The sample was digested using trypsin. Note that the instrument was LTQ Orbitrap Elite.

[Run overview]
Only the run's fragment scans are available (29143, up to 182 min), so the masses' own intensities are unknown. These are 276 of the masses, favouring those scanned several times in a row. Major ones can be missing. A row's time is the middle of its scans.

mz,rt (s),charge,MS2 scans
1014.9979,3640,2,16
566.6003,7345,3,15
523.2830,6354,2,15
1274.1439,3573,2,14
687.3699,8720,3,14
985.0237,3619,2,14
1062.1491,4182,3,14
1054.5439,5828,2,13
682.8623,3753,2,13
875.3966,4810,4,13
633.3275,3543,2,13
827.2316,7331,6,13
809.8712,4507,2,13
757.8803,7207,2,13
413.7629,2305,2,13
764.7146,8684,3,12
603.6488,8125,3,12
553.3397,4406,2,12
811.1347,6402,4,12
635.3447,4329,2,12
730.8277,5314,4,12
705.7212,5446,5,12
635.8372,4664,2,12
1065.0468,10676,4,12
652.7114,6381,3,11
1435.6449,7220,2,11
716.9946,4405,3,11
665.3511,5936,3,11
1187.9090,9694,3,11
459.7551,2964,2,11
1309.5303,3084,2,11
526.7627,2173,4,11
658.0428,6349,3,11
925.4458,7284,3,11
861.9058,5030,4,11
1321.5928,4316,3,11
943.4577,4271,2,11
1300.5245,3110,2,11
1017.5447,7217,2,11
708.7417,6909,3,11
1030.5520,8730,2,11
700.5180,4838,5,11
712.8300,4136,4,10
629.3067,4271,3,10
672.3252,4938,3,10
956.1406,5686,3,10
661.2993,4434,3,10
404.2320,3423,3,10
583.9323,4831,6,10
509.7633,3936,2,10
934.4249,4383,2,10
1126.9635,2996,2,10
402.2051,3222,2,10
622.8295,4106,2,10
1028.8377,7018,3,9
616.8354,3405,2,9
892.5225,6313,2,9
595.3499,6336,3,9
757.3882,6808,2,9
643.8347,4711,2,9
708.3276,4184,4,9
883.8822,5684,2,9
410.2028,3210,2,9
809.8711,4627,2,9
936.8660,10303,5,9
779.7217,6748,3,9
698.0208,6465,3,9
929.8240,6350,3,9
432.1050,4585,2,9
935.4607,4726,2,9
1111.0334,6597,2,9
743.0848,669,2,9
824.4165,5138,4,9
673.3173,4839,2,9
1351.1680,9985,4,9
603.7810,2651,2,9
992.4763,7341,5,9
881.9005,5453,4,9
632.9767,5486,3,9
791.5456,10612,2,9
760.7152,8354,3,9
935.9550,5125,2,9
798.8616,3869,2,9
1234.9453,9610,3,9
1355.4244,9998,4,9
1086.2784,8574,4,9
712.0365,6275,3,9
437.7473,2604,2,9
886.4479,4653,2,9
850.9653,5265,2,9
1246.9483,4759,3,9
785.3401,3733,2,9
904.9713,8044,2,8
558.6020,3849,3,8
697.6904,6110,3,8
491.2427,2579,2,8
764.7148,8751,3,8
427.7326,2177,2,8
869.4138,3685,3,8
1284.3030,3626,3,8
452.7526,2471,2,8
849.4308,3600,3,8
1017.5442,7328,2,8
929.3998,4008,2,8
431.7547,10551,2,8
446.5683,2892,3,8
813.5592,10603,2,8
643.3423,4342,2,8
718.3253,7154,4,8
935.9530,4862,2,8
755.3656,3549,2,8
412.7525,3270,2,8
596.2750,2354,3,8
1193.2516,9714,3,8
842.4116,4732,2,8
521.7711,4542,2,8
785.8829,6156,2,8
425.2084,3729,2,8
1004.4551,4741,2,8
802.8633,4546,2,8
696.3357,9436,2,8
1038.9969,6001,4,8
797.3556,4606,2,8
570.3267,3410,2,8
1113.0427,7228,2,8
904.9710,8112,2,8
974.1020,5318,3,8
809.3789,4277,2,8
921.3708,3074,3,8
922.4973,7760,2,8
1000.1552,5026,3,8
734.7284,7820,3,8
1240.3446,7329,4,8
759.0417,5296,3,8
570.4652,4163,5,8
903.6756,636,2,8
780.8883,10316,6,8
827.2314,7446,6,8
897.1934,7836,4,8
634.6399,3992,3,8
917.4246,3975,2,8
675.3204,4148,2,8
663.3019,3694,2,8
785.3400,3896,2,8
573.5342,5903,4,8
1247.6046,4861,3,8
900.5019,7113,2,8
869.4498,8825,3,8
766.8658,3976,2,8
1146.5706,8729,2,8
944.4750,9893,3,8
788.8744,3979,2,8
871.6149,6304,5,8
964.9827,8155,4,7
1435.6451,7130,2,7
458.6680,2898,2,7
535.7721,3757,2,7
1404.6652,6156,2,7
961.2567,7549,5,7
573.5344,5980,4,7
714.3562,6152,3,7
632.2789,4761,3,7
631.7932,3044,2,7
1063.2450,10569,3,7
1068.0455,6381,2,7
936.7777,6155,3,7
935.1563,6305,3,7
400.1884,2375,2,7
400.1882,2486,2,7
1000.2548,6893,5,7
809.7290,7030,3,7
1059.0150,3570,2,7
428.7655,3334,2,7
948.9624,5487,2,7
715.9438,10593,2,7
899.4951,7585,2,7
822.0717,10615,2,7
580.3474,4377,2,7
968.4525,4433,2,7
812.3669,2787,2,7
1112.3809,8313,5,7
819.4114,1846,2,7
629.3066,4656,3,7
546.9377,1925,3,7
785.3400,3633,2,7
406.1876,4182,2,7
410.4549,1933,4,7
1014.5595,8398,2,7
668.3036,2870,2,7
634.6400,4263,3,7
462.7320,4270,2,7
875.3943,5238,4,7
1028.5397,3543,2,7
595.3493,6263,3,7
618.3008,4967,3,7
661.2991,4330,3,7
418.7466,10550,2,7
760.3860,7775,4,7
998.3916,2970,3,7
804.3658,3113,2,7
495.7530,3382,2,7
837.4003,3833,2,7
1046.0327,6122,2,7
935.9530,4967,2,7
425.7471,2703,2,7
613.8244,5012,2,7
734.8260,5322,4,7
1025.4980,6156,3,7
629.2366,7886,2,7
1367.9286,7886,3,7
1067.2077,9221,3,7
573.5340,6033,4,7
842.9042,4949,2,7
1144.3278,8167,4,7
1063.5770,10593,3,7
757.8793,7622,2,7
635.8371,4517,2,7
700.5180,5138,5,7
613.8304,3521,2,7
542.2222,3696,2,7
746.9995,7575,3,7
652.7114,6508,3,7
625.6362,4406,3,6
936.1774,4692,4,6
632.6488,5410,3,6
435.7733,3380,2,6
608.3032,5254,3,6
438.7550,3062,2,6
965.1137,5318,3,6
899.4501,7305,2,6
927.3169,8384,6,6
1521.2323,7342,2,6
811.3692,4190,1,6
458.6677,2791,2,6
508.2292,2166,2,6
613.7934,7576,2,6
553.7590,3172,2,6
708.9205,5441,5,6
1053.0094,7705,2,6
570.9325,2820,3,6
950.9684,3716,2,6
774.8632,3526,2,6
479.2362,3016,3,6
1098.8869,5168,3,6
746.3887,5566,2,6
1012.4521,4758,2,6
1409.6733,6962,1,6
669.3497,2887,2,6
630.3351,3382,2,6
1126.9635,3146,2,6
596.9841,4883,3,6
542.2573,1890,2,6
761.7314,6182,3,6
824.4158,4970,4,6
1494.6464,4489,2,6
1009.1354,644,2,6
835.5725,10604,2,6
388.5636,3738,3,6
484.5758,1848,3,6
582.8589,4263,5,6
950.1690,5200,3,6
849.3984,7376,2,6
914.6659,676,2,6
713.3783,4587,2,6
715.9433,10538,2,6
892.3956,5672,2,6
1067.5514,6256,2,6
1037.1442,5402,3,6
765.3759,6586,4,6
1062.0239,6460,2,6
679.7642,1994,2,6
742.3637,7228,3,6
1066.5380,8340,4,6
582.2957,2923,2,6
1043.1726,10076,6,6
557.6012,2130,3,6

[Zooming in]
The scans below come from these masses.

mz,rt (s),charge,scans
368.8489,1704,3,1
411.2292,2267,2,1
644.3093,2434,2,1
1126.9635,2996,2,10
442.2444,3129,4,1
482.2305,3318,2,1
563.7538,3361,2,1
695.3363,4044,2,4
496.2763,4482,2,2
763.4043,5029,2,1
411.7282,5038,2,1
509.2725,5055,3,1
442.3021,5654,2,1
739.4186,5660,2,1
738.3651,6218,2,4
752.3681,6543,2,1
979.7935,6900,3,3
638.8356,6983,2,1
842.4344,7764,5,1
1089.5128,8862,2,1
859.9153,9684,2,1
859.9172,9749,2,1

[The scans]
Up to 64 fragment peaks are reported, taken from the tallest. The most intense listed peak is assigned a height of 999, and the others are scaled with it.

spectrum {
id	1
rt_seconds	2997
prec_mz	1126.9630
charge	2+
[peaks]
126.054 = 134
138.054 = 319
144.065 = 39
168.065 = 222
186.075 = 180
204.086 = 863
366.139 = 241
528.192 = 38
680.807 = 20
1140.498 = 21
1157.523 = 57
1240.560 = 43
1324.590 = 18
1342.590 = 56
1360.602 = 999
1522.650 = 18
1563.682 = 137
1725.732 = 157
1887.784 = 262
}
Peptide matches: none found

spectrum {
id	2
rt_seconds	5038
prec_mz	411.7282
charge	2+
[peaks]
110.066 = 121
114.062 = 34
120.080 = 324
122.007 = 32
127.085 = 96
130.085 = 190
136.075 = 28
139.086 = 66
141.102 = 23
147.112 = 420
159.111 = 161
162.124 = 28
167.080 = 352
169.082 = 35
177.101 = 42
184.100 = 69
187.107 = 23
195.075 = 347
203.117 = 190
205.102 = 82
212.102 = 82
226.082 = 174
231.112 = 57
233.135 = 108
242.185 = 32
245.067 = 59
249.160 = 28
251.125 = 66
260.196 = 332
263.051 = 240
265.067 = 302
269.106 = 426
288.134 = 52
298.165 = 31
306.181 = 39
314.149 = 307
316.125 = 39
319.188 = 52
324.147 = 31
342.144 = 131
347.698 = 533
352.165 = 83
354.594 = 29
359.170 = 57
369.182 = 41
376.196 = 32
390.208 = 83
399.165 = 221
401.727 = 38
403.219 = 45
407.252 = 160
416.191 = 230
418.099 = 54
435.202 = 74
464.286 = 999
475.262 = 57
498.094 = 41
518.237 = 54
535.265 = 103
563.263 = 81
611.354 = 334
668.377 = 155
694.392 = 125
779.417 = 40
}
Peptide matches:
1) (+26)-NAFGFLK	0.85
2) something unlisted	0.15
Peak annotations: y1 147.112, y2 260.196, y4 464.286, y5 611.354, y5(2+) 306.181, b2 212.102, b3 359.170, b4 416.191, b5 563.263, y1-NH3 130.085, y2-H2O 242.185, b2-NH3 195.075, b3-NH3 342.144, b4-NH3 399.165, a5 535.265, prec-NH3(2+) 403.219, int(FGF) 352.165, immonium F 120.080

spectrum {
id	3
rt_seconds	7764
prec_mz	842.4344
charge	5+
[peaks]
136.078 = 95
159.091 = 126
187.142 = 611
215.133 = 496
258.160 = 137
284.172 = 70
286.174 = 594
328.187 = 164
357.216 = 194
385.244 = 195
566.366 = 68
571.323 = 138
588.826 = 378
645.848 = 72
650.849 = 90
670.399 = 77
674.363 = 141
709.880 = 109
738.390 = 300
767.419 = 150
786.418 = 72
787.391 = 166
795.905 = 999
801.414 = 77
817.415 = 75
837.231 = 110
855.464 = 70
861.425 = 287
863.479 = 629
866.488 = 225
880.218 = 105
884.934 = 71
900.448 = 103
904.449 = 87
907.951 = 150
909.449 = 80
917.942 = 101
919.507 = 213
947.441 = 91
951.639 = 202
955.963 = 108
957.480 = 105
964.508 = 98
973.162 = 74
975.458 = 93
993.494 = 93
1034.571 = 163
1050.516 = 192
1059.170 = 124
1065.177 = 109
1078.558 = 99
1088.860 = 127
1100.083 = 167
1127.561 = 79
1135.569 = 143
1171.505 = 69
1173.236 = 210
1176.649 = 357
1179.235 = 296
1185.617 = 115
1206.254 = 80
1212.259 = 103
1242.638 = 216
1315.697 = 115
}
Peptide matches:
1) TLAVWLGTAAGGILHHTTYTYNNMNGAGNNNVIQNIQHK with an M+1 precursor	0.30
2) TLAVWLGTAAGGILHHTTYTYNNMN(deam)GAGNNNVIQNIQHK	0.15
3) something unlisted	0.55
Peak annotations (first sequence): y2 284.172, y6 767.419, b3 286.174, b4 385.244, b5 571.323, y7-NH3 863.479, a2 187.142, immonium Y 136.078, immonium W 159.091

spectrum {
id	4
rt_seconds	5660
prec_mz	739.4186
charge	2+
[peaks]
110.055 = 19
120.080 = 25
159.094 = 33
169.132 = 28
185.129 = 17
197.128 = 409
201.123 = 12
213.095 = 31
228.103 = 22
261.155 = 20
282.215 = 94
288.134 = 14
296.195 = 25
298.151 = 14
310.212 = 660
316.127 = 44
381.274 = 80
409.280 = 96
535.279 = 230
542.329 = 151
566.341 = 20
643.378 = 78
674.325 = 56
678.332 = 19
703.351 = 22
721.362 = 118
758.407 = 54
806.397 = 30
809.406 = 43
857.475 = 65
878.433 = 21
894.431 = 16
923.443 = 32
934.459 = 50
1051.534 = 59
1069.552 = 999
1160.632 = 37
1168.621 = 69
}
Peptide matches:
1) (+26)-LGIVPEVDTPAVNK	0.40
2) something unlisted	0.60
Peak annotations: y2 261.155, y10 1069.552, y10(2+) 535.279, y11 1168.621, b2 197.128, b3 310.212, b4 409.280, y10-H2O 1051.534, a2 169.132, a3 282.215

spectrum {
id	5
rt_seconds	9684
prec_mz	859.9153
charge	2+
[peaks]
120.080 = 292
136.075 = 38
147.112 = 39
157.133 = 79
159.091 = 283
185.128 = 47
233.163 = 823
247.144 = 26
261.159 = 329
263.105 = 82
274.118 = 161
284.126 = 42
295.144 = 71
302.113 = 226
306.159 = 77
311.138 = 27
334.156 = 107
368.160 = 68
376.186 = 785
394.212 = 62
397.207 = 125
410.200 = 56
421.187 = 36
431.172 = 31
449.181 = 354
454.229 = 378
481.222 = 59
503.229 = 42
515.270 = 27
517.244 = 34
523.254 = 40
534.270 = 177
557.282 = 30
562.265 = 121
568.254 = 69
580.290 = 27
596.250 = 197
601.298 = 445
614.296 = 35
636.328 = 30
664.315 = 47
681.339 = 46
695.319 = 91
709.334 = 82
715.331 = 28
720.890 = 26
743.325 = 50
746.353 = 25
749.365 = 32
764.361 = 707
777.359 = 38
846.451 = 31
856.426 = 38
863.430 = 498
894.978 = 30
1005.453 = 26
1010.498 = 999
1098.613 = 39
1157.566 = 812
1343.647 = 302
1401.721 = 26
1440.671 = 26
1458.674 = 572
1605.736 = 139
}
Peptide matches:
1) IFDWFFVYFGYSK	0.99
Peak annotations: y1 147.112, y3 397.207, y4 454.229, y5 601.298, y6 764.361, y7 863.430, y8 1010.498, y9 1157.566, y10 1343.647, y11 1458.674, y12 1605.736, b2 261.159, b3 376.186, b4 562.265, b5 709.334, y6-H2O 746.353, y11-H2O 1440.671, a2 233.163, a4 534.270, a5 681.339, int(FV) 247.144, int(DW-CO) 274.118, int(FF) 295.144, int(DW) 302.113, int(WF-CO) 306.159, int(YF) 311.138, int(WF) 334.156, int(YFG) 368.160, int(FFV) 394.212, int(FDW) 449.181, int(WFF) 481.222, int(WFFV) 580.290, int(FDWF) 596.250, immonium F 120.080, immonium Y 136.075, immonium W 159.091

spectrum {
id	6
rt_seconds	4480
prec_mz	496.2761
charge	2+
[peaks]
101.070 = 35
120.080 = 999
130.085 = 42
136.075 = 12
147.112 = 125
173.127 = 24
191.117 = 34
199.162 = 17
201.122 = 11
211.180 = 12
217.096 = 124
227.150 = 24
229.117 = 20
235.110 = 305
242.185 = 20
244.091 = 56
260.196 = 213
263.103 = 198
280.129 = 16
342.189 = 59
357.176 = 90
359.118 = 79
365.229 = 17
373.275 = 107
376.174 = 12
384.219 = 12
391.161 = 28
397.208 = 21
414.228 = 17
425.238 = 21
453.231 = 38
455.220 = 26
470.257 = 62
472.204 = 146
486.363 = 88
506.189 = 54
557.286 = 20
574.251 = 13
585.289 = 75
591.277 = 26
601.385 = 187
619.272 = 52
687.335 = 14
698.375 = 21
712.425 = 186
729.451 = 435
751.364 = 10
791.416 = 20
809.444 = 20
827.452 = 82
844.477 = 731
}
Peptide matches:
1) FN(deam)QDLILK	0.99
Peak annotations: y1 147.112, y2 260.196, y3 373.275, y4 486.363, y5 601.385, y6 729.451, y6(2+) 365.229, y7 844.477, b2 263.103, b3 391.161, b4 506.189, b5 619.272, y1-NH3 130.085, y2-H2O 242.185, y6-NH3 712.425, y7-NH3 827.452, y7-NH3(2+) 414.228, a2 235.110, a5 591.277, int(DL-CO) 201.122, int(DL) 229.117, int(N(deam)Q) 244.091, int(QDL) 357.176, int(N(deam)QD) 359.118, int(QDLI) 470.257, int(N(deam)QDL) 472.204, immonium Q 101.070, immonium F 120.080

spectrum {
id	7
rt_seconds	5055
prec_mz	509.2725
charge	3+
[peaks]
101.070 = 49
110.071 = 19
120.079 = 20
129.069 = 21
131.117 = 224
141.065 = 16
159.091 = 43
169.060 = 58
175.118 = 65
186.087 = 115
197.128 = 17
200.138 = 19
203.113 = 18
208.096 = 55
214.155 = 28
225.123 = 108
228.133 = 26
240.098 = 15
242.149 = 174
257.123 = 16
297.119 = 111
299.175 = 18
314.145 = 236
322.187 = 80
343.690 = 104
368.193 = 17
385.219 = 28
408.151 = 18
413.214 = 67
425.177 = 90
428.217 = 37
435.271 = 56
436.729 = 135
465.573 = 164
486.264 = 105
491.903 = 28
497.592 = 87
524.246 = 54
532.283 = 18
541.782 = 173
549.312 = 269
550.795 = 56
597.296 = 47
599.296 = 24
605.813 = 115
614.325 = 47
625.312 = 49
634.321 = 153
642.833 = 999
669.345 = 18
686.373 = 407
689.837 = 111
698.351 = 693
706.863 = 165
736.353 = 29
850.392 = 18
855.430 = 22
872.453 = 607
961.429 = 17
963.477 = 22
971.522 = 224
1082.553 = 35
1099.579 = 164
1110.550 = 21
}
Peptide matches:
1) LQGQQVWHNIFR	0.99
Peak annotations: y1 175.118, y2 322.187, y3 435.271, y4 549.312, y5 686.373, y5(2+) 343.690, y6 872.453, y6(2+) 436.729, y7 971.522, y7(2+) 486.264, y8 1099.579, y9(2+) 614.325, y10(2+) 642.833, y11(2+) 706.863, b2 242.149, y4-NH3 532.283, y5-NH3 669.345, y6-NH3 855.430, y6-NH3(2+) 428.217, y8-NH3 1082.553, y8-NH3(2+) 541.782, y9-NH3(2+) 605.813, y10-NH3(2+) 634.321, y11-NH3(2+) 698.351, b2-NH3 225.123, a2 214.155, int(QG) 186.087, int(QV-CO) 200.138, int(QV) 228.133, int(QQ) 257.123, int(QGQ) 314.145, int(GQQV) 413.214, immonium Q 101.070, immonium H 110.071, immonium F 120.079, immonium W 159.091

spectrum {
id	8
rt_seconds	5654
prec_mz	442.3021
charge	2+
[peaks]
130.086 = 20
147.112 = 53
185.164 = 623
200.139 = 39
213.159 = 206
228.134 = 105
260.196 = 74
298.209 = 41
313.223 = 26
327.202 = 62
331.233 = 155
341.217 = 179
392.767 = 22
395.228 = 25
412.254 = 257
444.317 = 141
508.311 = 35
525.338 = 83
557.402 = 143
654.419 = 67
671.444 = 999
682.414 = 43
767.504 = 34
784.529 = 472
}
Peptide matches:
1) VLNLLAIK	0.99
Peak annotations: y1 147.112, y2 260.196, y3 331.233, y4 444.317, y5 557.402, y6 671.444, y7 784.529, y7(2+) 392.767, b2 213.159, b3 327.202, y1-NH3 130.086, y3-H2O 313.223, y6-NH3 654.419, y7-NH3 767.504, a2 185.164, int(LN-CO) 200.139, int(LN) 228.134, int(LLA) 298.209, int(LNL) 341.217, int(NLLA) 412.254

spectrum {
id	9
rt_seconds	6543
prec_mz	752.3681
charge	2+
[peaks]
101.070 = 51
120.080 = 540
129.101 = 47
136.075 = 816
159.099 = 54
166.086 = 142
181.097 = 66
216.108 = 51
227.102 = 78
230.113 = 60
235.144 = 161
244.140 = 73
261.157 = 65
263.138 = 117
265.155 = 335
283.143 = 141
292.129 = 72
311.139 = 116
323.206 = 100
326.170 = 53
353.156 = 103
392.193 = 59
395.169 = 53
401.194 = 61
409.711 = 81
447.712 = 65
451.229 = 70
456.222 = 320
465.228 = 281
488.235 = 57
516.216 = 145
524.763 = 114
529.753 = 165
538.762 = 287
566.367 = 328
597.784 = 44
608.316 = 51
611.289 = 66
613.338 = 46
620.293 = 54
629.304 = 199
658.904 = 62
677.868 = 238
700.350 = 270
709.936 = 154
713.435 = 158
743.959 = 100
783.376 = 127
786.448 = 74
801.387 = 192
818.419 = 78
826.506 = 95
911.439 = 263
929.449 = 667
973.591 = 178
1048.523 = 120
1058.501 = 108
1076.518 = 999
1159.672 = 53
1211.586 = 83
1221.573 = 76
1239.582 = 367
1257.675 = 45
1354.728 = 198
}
Peptide matches:
1) TNHYLATQFYVF	0.99
Peak annotations: y1 166.086, y2 265.155, b3 353.156, b4 516.216, b5 629.304, b6 700.350, b7 801.387, b7(2+) 401.194, b8 929.449, b8(2+) 465.228, b9 1076.518, b9(2+) 538.762, b10 1239.582, b10(2+) 620.293, b5-H2O 611.289, b7-H2O 783.376, b7-H2O(2+) 392.193, b8-H2O 911.439, b8-H2O(2+) 456.222, b9-H2O 1058.501, b9-H2O(2+) 529.753, b10-H2O 1221.573, a9 1048.523, a10 1211.586, int(TQ) 230.113, int(YV-CO) 235.144, int(YV) 263.138, int(FY-CO) 283.143, int(FY) 311.139, immonium Q 101.070, immonium F 120.080, immonium Y 136.075

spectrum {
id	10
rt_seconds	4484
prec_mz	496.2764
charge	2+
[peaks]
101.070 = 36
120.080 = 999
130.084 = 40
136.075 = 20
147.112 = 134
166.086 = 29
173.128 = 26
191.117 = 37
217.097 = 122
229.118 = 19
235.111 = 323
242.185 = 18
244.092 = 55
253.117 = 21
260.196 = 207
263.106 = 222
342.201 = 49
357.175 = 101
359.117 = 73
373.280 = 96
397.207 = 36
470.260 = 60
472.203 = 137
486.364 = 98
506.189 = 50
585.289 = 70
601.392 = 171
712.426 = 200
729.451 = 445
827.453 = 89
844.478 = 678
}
The same precursor as scan 6 and at about the same time. The peaks in common include that scan's b4, y1, y2, y3, y4, y5, y6 and y7.
Peptide matches:
1) FN(deam)QDLILK	0.99
Peak annotations: y1 147.112, y2 260.196, y3 373.280, y4 486.364, y5 601.392, y6 729.451, y7 844.478, b2 263.106, b4 506.189, y1-NH3 130.084, y2-H2O 242.185, y6-NH3 712.426, y7-NH3 827.453, a2 235.111, int(DL) 229.118, int(N(deam)Q) 244.092, int(DLI) 342.201, int(QDL) 357.175, int(N(deam)QD) 359.117, int(QDLI) 470.260, int(N(deam)QDL) 472.203, immonium Q 101.070, immonium F 120.080

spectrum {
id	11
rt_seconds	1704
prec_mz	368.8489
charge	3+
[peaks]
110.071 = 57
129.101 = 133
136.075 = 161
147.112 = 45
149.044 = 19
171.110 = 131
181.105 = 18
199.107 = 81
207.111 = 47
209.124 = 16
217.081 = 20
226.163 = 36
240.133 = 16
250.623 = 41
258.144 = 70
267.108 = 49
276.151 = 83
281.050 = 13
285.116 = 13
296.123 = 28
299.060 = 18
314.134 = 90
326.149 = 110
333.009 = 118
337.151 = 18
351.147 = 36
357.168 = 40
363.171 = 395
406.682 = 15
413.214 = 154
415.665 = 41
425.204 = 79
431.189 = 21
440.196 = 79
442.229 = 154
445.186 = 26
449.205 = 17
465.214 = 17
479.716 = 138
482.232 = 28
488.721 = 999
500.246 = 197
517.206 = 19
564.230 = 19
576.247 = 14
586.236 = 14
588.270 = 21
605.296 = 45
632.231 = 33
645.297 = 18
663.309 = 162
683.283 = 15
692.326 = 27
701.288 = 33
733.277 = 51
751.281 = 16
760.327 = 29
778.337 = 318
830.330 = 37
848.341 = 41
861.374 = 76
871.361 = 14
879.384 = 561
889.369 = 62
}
Peptide matches:
1) KPTDYSHEK	0.99
Peak annotations: y1 147.112, y3 413.214, y3(2+) 207.111, y4 500.246, y5 663.309, y6 778.337, y7 879.384, y7(2+) 440.196, y8(2+) 488.721, y8(3+) 326.149, b4 442.229, b5 605.296, b6 692.326, b8(2+) 479.716, y1-H2O 129.101, y2-H2O 258.144, y4-H2O 482.232, y5-H2O 645.297, y6-H2O 760.327, y7-H2O 861.374, y7-H2O(2+) 431.189, b4-NH3 425.204, b5-NH3 588.270, b7-NH3(2+) 406.682, prec-NH3(3+) 363.171, int(PT) 199.107, int(TD) 217.081, int(HE) 267.108, int(PTD-H2O) 296.123, int(PTD) 314.134, int(YSHE) 517.206, int(PTDYS) 564.230, int(PTDYSH) 701.288, immonium H 110.071, immonium Y 136.075

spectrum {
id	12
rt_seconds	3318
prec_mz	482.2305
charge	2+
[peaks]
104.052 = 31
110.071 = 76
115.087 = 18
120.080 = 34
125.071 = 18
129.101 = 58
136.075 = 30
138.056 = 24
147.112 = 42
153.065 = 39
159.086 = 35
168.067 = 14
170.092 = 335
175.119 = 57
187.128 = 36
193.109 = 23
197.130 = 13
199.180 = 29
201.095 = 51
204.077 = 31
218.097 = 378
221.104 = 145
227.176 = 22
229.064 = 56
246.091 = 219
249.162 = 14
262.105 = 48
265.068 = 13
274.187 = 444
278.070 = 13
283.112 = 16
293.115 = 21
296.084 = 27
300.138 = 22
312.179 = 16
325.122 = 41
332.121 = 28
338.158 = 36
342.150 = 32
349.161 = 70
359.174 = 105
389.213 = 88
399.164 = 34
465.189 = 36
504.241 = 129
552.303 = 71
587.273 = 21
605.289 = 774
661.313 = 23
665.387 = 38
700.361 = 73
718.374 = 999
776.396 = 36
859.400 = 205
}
Peptide matches:
1) NMLTDDVR	0.99
Peak annotations: y1 175.119, y2 274.187, y3 389.213, y4 504.241, y5 605.289, y6 718.374, b2 246.091, b3 359.174, y5-H2O 587.273, y6-H2O 700.361, b2-NH3 229.064, b3-NH3 342.150, a2 218.097, immonium M 104.052

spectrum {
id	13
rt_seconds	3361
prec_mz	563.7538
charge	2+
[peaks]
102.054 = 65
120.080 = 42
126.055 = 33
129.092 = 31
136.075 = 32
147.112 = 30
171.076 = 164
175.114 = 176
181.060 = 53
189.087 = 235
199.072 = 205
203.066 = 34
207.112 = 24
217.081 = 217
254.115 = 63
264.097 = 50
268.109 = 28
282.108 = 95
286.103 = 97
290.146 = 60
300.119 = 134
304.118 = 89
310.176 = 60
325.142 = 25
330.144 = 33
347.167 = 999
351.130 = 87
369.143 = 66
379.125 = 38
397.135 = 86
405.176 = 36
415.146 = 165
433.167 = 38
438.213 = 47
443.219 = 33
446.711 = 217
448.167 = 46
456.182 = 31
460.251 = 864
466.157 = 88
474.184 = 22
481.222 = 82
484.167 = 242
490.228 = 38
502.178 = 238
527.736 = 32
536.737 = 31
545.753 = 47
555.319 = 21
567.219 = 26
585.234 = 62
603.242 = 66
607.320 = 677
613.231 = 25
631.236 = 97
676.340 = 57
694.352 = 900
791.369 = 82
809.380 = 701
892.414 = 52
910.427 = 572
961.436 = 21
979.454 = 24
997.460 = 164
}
Peptide matches:
1) ESTDSFLGDR	0.99
Peak annotations: y2 290.146, y3 347.167, y4 460.251, y5 607.320, y6 694.352, y7 809.380, y8 910.427, y9 997.460, b2 217.081, y3-NH3 330.144, y6-H2O 676.340, y7-H2O 791.369, y8-H2O 892.414, y8-H2O(2+) 446.711, y9-H2O 979.454, y9-H2O(2+) 490.228, b2-H2O 199.072, b3-H2O 300.119, b4-H2O 415.146, b5-H2O 502.178, a1 102.054, a2 189.087, int(DS) 203.066, immonium F 120.080

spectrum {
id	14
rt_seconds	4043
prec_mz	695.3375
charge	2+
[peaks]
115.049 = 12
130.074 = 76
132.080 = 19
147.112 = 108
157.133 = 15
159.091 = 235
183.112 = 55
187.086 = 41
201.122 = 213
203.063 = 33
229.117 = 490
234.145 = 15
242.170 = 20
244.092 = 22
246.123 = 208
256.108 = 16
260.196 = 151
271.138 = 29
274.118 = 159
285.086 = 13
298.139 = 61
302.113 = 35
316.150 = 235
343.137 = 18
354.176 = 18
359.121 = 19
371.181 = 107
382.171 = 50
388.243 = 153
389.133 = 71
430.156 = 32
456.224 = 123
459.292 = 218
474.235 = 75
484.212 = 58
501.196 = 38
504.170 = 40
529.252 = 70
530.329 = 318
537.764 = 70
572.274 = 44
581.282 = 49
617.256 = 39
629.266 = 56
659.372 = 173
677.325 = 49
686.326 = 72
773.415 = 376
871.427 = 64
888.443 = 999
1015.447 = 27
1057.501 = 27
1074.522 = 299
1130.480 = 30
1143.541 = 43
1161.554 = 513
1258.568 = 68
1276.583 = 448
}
Peptide matches:
1) IDSWDNEAAQIK	0.99
Peak annotations: y1 147.112, y2 260.196, y4 459.292, y5 530.329, y6 659.372, y7 773.415, y8 888.443, y9 1074.522, y9(2+) 537.764, y10 1161.554, y10(2+) 581.282, y11 1276.583, b2 229.117, b3 316.150, b5 617.256, b10 1130.480, y9-NH3 1057.501, y9-NH3(2+) 529.252, y10-H2O 1143.541, y10-H2O(2+) 572.274, y11-H2O 1258.568, b3-H2O 298.139, a2 201.122, prec-H2O(2+) 686.326, int(NE) 244.092, int(SW-CO) 246.123, int(SW-H2O) 256.108, int(AAQ) 271.138, int(SW) 274.118, int(WD) 302.113, int(DNE) 359.121, int(DNEA) 430.156, int(DSWD) 504.170, immonium W 159.091

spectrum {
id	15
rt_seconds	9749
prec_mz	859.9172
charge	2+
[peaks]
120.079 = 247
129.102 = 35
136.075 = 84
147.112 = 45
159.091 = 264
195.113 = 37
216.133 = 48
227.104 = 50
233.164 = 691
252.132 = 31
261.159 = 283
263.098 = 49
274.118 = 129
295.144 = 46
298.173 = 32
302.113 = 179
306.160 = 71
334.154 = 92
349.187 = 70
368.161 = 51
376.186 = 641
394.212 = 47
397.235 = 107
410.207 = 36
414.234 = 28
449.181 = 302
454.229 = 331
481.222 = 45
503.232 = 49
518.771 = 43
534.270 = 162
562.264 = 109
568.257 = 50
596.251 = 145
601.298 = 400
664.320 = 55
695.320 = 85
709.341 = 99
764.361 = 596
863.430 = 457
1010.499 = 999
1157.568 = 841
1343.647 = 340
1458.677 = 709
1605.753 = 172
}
The same precursor as scan 5. Recurring here: that scan's y5, y6, y7, y8, y9, y10, y11 and y12.
Peptide matches:
1) IFDWFFVYFGYSK	0.99
Peak annotations: y1 147.112, y4 454.229, y5 601.298, y6 764.361, y7 863.430, y8 1010.499, y9 1157.568, y10 1343.647, y11 1458.677, y12 1605.753, b2 261.159, b3 376.186, b4 562.264, b5 709.341, y1-H2O 129.102, y2-H2O 216.133, a2 233.164, a4 534.270, int(DW-CO) 274.118, int(FF) 295.144, int(DW) 302.113, int(WF-CO) 306.160, int(WF) 334.154, int(YFG) 368.161, int(FFV) 394.212, int(FVY) 410.207, int(FDW) 449.181, int(WFF) 481.222, int(FDWF) 596.251, immonium F 120.079, immonium Y 136.075, immonium W 159.091

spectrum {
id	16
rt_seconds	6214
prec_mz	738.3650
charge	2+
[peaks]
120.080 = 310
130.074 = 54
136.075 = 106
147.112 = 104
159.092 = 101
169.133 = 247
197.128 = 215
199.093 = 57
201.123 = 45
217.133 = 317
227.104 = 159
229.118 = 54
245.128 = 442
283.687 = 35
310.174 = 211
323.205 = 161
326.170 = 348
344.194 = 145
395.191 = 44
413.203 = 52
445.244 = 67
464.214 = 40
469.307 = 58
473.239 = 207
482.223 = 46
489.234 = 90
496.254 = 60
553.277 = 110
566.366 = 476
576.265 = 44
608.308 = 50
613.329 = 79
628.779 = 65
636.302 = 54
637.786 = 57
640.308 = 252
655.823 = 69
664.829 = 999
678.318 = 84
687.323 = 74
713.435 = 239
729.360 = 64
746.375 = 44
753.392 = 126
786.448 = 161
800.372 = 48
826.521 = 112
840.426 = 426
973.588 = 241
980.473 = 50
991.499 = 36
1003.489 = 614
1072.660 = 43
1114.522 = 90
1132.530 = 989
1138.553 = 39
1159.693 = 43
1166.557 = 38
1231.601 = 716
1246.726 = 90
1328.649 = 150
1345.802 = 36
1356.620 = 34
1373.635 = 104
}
Peptide matches:
1) FPVEYSISGWYK	0.99
Peak annotations: y1 147.112, y2 310.174, y3 496.254, y4 553.277, y5 640.308, y6 753.392, y7 840.426, y8 1003.489, y9 1132.530, y10 1231.601, y11 1328.649, y11(2+) 664.829, b2 245.128, b3 344.194, b4 473.239, b5 636.302, b9 980.473, b10 1166.557, y9-H2O 1114.522, y11-H2O(2+) 655.823, a2 217.133, a4 445.244, a5 608.308, a10 1138.553, prec-H2O(2+) 729.360, int(PV-CO) 169.133, int(PV) 197.128, int(SI) 201.123, int(VE) 229.118, int(PVE) 326.170, int(PVEY) 489.234, int(PVEYS) 576.265, immonium F 120.080, immonium Y 136.075, immonium W 159.092

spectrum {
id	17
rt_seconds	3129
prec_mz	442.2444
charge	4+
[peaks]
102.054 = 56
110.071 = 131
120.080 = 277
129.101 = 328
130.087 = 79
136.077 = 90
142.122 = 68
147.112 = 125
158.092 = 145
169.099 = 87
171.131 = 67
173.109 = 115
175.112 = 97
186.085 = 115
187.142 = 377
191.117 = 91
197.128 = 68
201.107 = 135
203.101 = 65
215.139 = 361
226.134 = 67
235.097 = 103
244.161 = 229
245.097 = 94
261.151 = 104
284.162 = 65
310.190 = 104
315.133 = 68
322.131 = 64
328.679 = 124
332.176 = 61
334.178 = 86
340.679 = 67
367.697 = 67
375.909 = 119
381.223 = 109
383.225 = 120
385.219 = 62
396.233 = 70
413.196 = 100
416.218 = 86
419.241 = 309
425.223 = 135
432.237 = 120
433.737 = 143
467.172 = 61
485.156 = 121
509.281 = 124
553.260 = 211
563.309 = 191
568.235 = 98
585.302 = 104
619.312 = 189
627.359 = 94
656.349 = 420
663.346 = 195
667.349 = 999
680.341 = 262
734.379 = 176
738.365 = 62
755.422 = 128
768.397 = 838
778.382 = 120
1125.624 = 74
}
Peptide matches:
1) NAEVVKPTATVFQHPK	0.99
Peak annotations: y1 147.112, y3 381.223, y3(2+) 191.117, y4 509.281, y5 656.349, y5(2+) 328.679, y6 755.422, y10 1125.624, y10(2+) 563.309, y11(2+) 627.359, b2 186.085, b3 315.133, y1-H2O 129.101, y1-NH3 130.087, a2 158.092, int(FQH) 413.196, immonium E 102.054, immonium H 110.071, immonium F 120.080

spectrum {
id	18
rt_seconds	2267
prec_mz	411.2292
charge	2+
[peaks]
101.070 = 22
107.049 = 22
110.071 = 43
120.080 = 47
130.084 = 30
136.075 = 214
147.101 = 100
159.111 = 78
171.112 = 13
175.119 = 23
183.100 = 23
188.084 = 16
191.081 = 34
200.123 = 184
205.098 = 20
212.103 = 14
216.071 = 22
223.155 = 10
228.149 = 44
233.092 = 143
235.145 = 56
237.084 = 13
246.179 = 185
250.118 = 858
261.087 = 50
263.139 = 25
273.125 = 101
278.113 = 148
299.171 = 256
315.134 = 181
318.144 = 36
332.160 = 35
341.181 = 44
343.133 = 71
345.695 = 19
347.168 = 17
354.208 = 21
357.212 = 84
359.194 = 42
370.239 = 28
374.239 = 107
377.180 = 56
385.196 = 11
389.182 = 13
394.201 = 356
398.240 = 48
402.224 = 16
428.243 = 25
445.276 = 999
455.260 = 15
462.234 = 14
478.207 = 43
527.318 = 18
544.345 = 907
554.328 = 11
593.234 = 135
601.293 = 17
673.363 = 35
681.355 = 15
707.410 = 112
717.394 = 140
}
Peptide matches:
1) NYVAQVK	0.98
Peak annotations: y2 246.179, y3 374.239, y4 445.276, y5 544.345, y6 707.410, y6(2+) 354.208, b2 278.113, b3 377.180, y1-NH3 130.084, y3-NH3 357.212, y5-NH3 527.318, y6-NH3(2+) 345.695, b2-NH3 261.087, a2 250.118, prec-H2O(2+) 402.224, int(VA) 171.112, int(YV-CO) 235.145, int(YV) 263.139, int(VAQ) 299.171, int(VAQV) 398.240, int(YVAQ) 462.234, immonium Q 101.070, immonium Y 136.075

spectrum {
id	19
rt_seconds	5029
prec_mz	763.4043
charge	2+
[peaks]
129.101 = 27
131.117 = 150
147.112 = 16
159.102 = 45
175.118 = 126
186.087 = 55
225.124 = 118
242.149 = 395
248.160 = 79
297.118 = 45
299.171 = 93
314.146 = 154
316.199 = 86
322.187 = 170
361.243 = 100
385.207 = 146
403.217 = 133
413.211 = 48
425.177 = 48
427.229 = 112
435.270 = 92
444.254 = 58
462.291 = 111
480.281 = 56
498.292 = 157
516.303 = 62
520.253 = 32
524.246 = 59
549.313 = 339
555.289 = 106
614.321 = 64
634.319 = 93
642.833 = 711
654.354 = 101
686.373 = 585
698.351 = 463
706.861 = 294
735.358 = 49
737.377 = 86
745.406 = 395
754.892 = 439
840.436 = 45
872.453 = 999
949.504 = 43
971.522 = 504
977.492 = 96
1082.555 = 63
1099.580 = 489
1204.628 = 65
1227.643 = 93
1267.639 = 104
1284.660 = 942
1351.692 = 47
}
The same neutral mass as scan 7, at another charge and at about the same time. Recurring here: scan 7's y4, y5, y6, y7, y8, y9(2+), y10(2+) and y11(2+).
Peptide matches:
1) LQGQQVWHNIFR	0.99
Peak annotations: y1 175.118, y2 322.187, y3 435.270, y4 549.313, y5 686.373, y6 872.453, y7 971.522, y8 1099.580, y9 1227.643, y9(2+) 614.321, y10 1284.660, y10(2+) 642.833, y11(2+) 706.861, b2 242.149, b3 299.171, b4 427.229, b5 555.289, b6 654.354, b7 840.436, b8 977.492, b10 1204.628, b11 1351.692, y8-NH3 1082.555, y10-NH3 1267.639, y10-NH3(2+) 634.319, y11-NH3(2+) 698.351, b2-NH3 225.124, a8 949.504, prec-NH3(2+) 754.892, int(QG) 186.087, int(QGQ) 314.146, int(GQQV) 413.211

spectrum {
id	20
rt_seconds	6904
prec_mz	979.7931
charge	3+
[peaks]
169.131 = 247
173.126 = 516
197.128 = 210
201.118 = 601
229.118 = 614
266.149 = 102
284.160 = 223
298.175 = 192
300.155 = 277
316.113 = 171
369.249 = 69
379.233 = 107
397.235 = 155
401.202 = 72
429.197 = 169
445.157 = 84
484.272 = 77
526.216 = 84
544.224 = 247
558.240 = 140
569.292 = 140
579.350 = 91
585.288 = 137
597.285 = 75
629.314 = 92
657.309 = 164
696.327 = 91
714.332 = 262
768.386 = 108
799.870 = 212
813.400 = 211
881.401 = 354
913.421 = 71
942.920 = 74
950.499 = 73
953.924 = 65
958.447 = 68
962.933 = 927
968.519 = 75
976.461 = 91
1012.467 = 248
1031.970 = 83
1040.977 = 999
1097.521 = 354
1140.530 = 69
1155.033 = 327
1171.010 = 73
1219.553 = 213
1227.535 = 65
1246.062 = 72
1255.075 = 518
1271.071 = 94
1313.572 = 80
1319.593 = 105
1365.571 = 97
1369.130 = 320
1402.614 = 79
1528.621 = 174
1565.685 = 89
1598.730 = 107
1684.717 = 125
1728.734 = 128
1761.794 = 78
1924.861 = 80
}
Peptide matches:
1) SLVPSQSTGSSHC(triox)PSSATATEQLPTYPR	0.20
2) SINNLSDQSHKVDYNM(ox)RLNSSNTQR	0.10
3) something unlisted	0.70
Peak annotations (first sequence): y17(2+) 953.924, y19(2+) 1040.977, y23(2+) 1227.535, y24(2+) 1271.071, y25(2+) 1319.593, y26(2+) 1369.130, b5 484.272, y19-H2O(2+) 1031.970, b4-H2O 379.233, a2 173.126

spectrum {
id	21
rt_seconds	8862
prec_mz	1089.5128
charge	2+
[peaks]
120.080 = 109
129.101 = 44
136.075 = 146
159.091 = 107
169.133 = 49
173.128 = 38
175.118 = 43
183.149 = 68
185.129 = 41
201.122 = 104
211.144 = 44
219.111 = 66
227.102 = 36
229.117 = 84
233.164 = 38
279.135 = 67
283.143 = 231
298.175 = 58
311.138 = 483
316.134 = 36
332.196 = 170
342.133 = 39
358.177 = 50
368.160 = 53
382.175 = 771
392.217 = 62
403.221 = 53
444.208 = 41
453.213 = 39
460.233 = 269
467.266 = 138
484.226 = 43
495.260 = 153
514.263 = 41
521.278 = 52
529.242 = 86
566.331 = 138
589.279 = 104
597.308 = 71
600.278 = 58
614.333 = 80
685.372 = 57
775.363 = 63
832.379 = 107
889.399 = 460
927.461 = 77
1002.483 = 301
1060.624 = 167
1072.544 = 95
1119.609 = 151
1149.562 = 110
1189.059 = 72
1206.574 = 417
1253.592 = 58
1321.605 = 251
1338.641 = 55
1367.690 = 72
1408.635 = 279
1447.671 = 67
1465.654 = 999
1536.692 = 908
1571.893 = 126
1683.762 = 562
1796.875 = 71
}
Peptide matches:
1) YFALFAGSDGFLGGWEGPMR	0.99
Peak annotations: y1 175.118, y4 460.233, y5 589.279, y6 775.363, y7 832.379, y8 889.399, y9 1002.483, y10 1149.562, y11 1206.574, y12 1321.605, y13 1408.635, y14 1465.654, y15 1536.692, y16 1683.762, b2 311.138, b3 382.175, b4 495.260, a2 283.143, a4 467.266, int(AL) 185.129, int(FA) 219.111, int(FAL) 332.196, immonium F 120.080, immonium Y 136.075, immonium W 159.091

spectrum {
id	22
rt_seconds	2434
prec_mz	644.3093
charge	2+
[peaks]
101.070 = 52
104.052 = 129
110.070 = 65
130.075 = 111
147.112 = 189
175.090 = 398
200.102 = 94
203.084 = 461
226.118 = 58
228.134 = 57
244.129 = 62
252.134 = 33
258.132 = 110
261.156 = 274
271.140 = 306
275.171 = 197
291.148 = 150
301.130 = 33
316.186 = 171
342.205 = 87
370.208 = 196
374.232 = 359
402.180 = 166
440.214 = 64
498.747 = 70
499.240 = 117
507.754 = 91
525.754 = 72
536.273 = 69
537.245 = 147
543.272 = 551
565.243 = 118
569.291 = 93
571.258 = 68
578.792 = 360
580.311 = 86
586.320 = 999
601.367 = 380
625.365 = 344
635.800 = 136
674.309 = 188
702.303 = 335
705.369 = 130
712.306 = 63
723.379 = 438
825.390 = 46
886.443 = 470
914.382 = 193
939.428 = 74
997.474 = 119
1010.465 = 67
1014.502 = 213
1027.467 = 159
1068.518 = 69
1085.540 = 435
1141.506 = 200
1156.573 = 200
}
Peptide matches:
1) MAAQYHPDINK	0.99
Peak annotations: y1 147.112, y2 261.156, y5 586.320, y6 723.379, y7 886.443, y8 1014.502, y8(2+) 507.754, y9 1085.540, y9(2+) 543.272, y10 1156.573, y10(2+) 578.792, b2 203.084, b4 402.180, b5 565.243, b6 702.303, b8 914.382, b9 1027.467, b10 1141.506, b10(2+) 571.258, y2-NH3 244.129, y5-NH3 569.291, y6-H2O 705.369, y8-NH3 997.474, y8-H2O(2+) 498.747, y8-NH3(2+) 499.240, y9-NH3 1068.518, a2 175.090, a5 537.245, a6 674.309, prec-NH3(2+) 635.800, int(AQ) 200.102, int(IN) 228.134, int(AAQ) 271.140, int(YH) 301.130, int(PDIN) 440.214, immonium Q 101.070, immonium M 104.052, immonium H 110.070

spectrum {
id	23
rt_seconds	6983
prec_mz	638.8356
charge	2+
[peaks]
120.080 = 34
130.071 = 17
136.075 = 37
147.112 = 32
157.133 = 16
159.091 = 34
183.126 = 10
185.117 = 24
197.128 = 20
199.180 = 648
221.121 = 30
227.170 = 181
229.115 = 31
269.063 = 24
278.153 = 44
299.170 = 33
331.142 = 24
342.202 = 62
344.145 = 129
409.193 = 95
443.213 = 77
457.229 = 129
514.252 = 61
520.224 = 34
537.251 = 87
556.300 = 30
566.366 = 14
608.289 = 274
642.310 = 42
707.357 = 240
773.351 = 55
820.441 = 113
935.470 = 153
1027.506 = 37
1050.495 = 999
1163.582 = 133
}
Peptide matches:
1) LIDDLVAQMMK	0.99
Peak annotations: y1 147.112, y2 278.153, y3 409.193, y4 537.251, y5 608.289, y6 707.357, y7 820.441, y8 935.470, y9 1050.495, y10 1163.582, b3 342.202, b4 457.229, y4-NH3 520.224, a2 199.180, int(VAQ) 299.170, int(AQM) 331.142, int(IDD) 344.145, int(DDLV) 443.213

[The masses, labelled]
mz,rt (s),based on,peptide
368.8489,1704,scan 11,KPTDYSHEK
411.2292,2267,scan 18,NYVAQVK
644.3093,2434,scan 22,MAAQYHPDINK
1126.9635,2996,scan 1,unknown
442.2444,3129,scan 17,NAEVVKPTATVFQHPK
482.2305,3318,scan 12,NMLTDDVR
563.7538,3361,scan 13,ESTDSFLGDR
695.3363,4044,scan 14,IDSWDNEAAQIK
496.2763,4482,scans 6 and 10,FN(deam)QDLILK
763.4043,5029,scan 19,LQGQQVWHNIFR
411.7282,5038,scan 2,(+26)-NAFGFLK
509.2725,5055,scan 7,LQGQQVWHNIFR
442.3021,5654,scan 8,VLNLLAIK
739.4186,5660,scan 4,(+26)-LGIVPEVDTPAVNK (only a guess)
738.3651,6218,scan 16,FPVEYSISGWYK
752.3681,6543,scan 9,TNHYLATQFYVF
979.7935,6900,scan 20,SLVPSQSTGSSHC(triox)PSSATATEQLPTYPR (only a guess)
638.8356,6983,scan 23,LIDDLVAQMMK
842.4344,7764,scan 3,TLAVWLGTAAGGILHHTTYTYNNMNGAGNNNVIQNIQHK with an M+1 precursor (only a guess)
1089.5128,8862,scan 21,YFALFAGSDGFLGGWEGPMR
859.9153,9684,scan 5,IFDWFFVYFGYSK
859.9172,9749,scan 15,IFDWFFVYFGYSK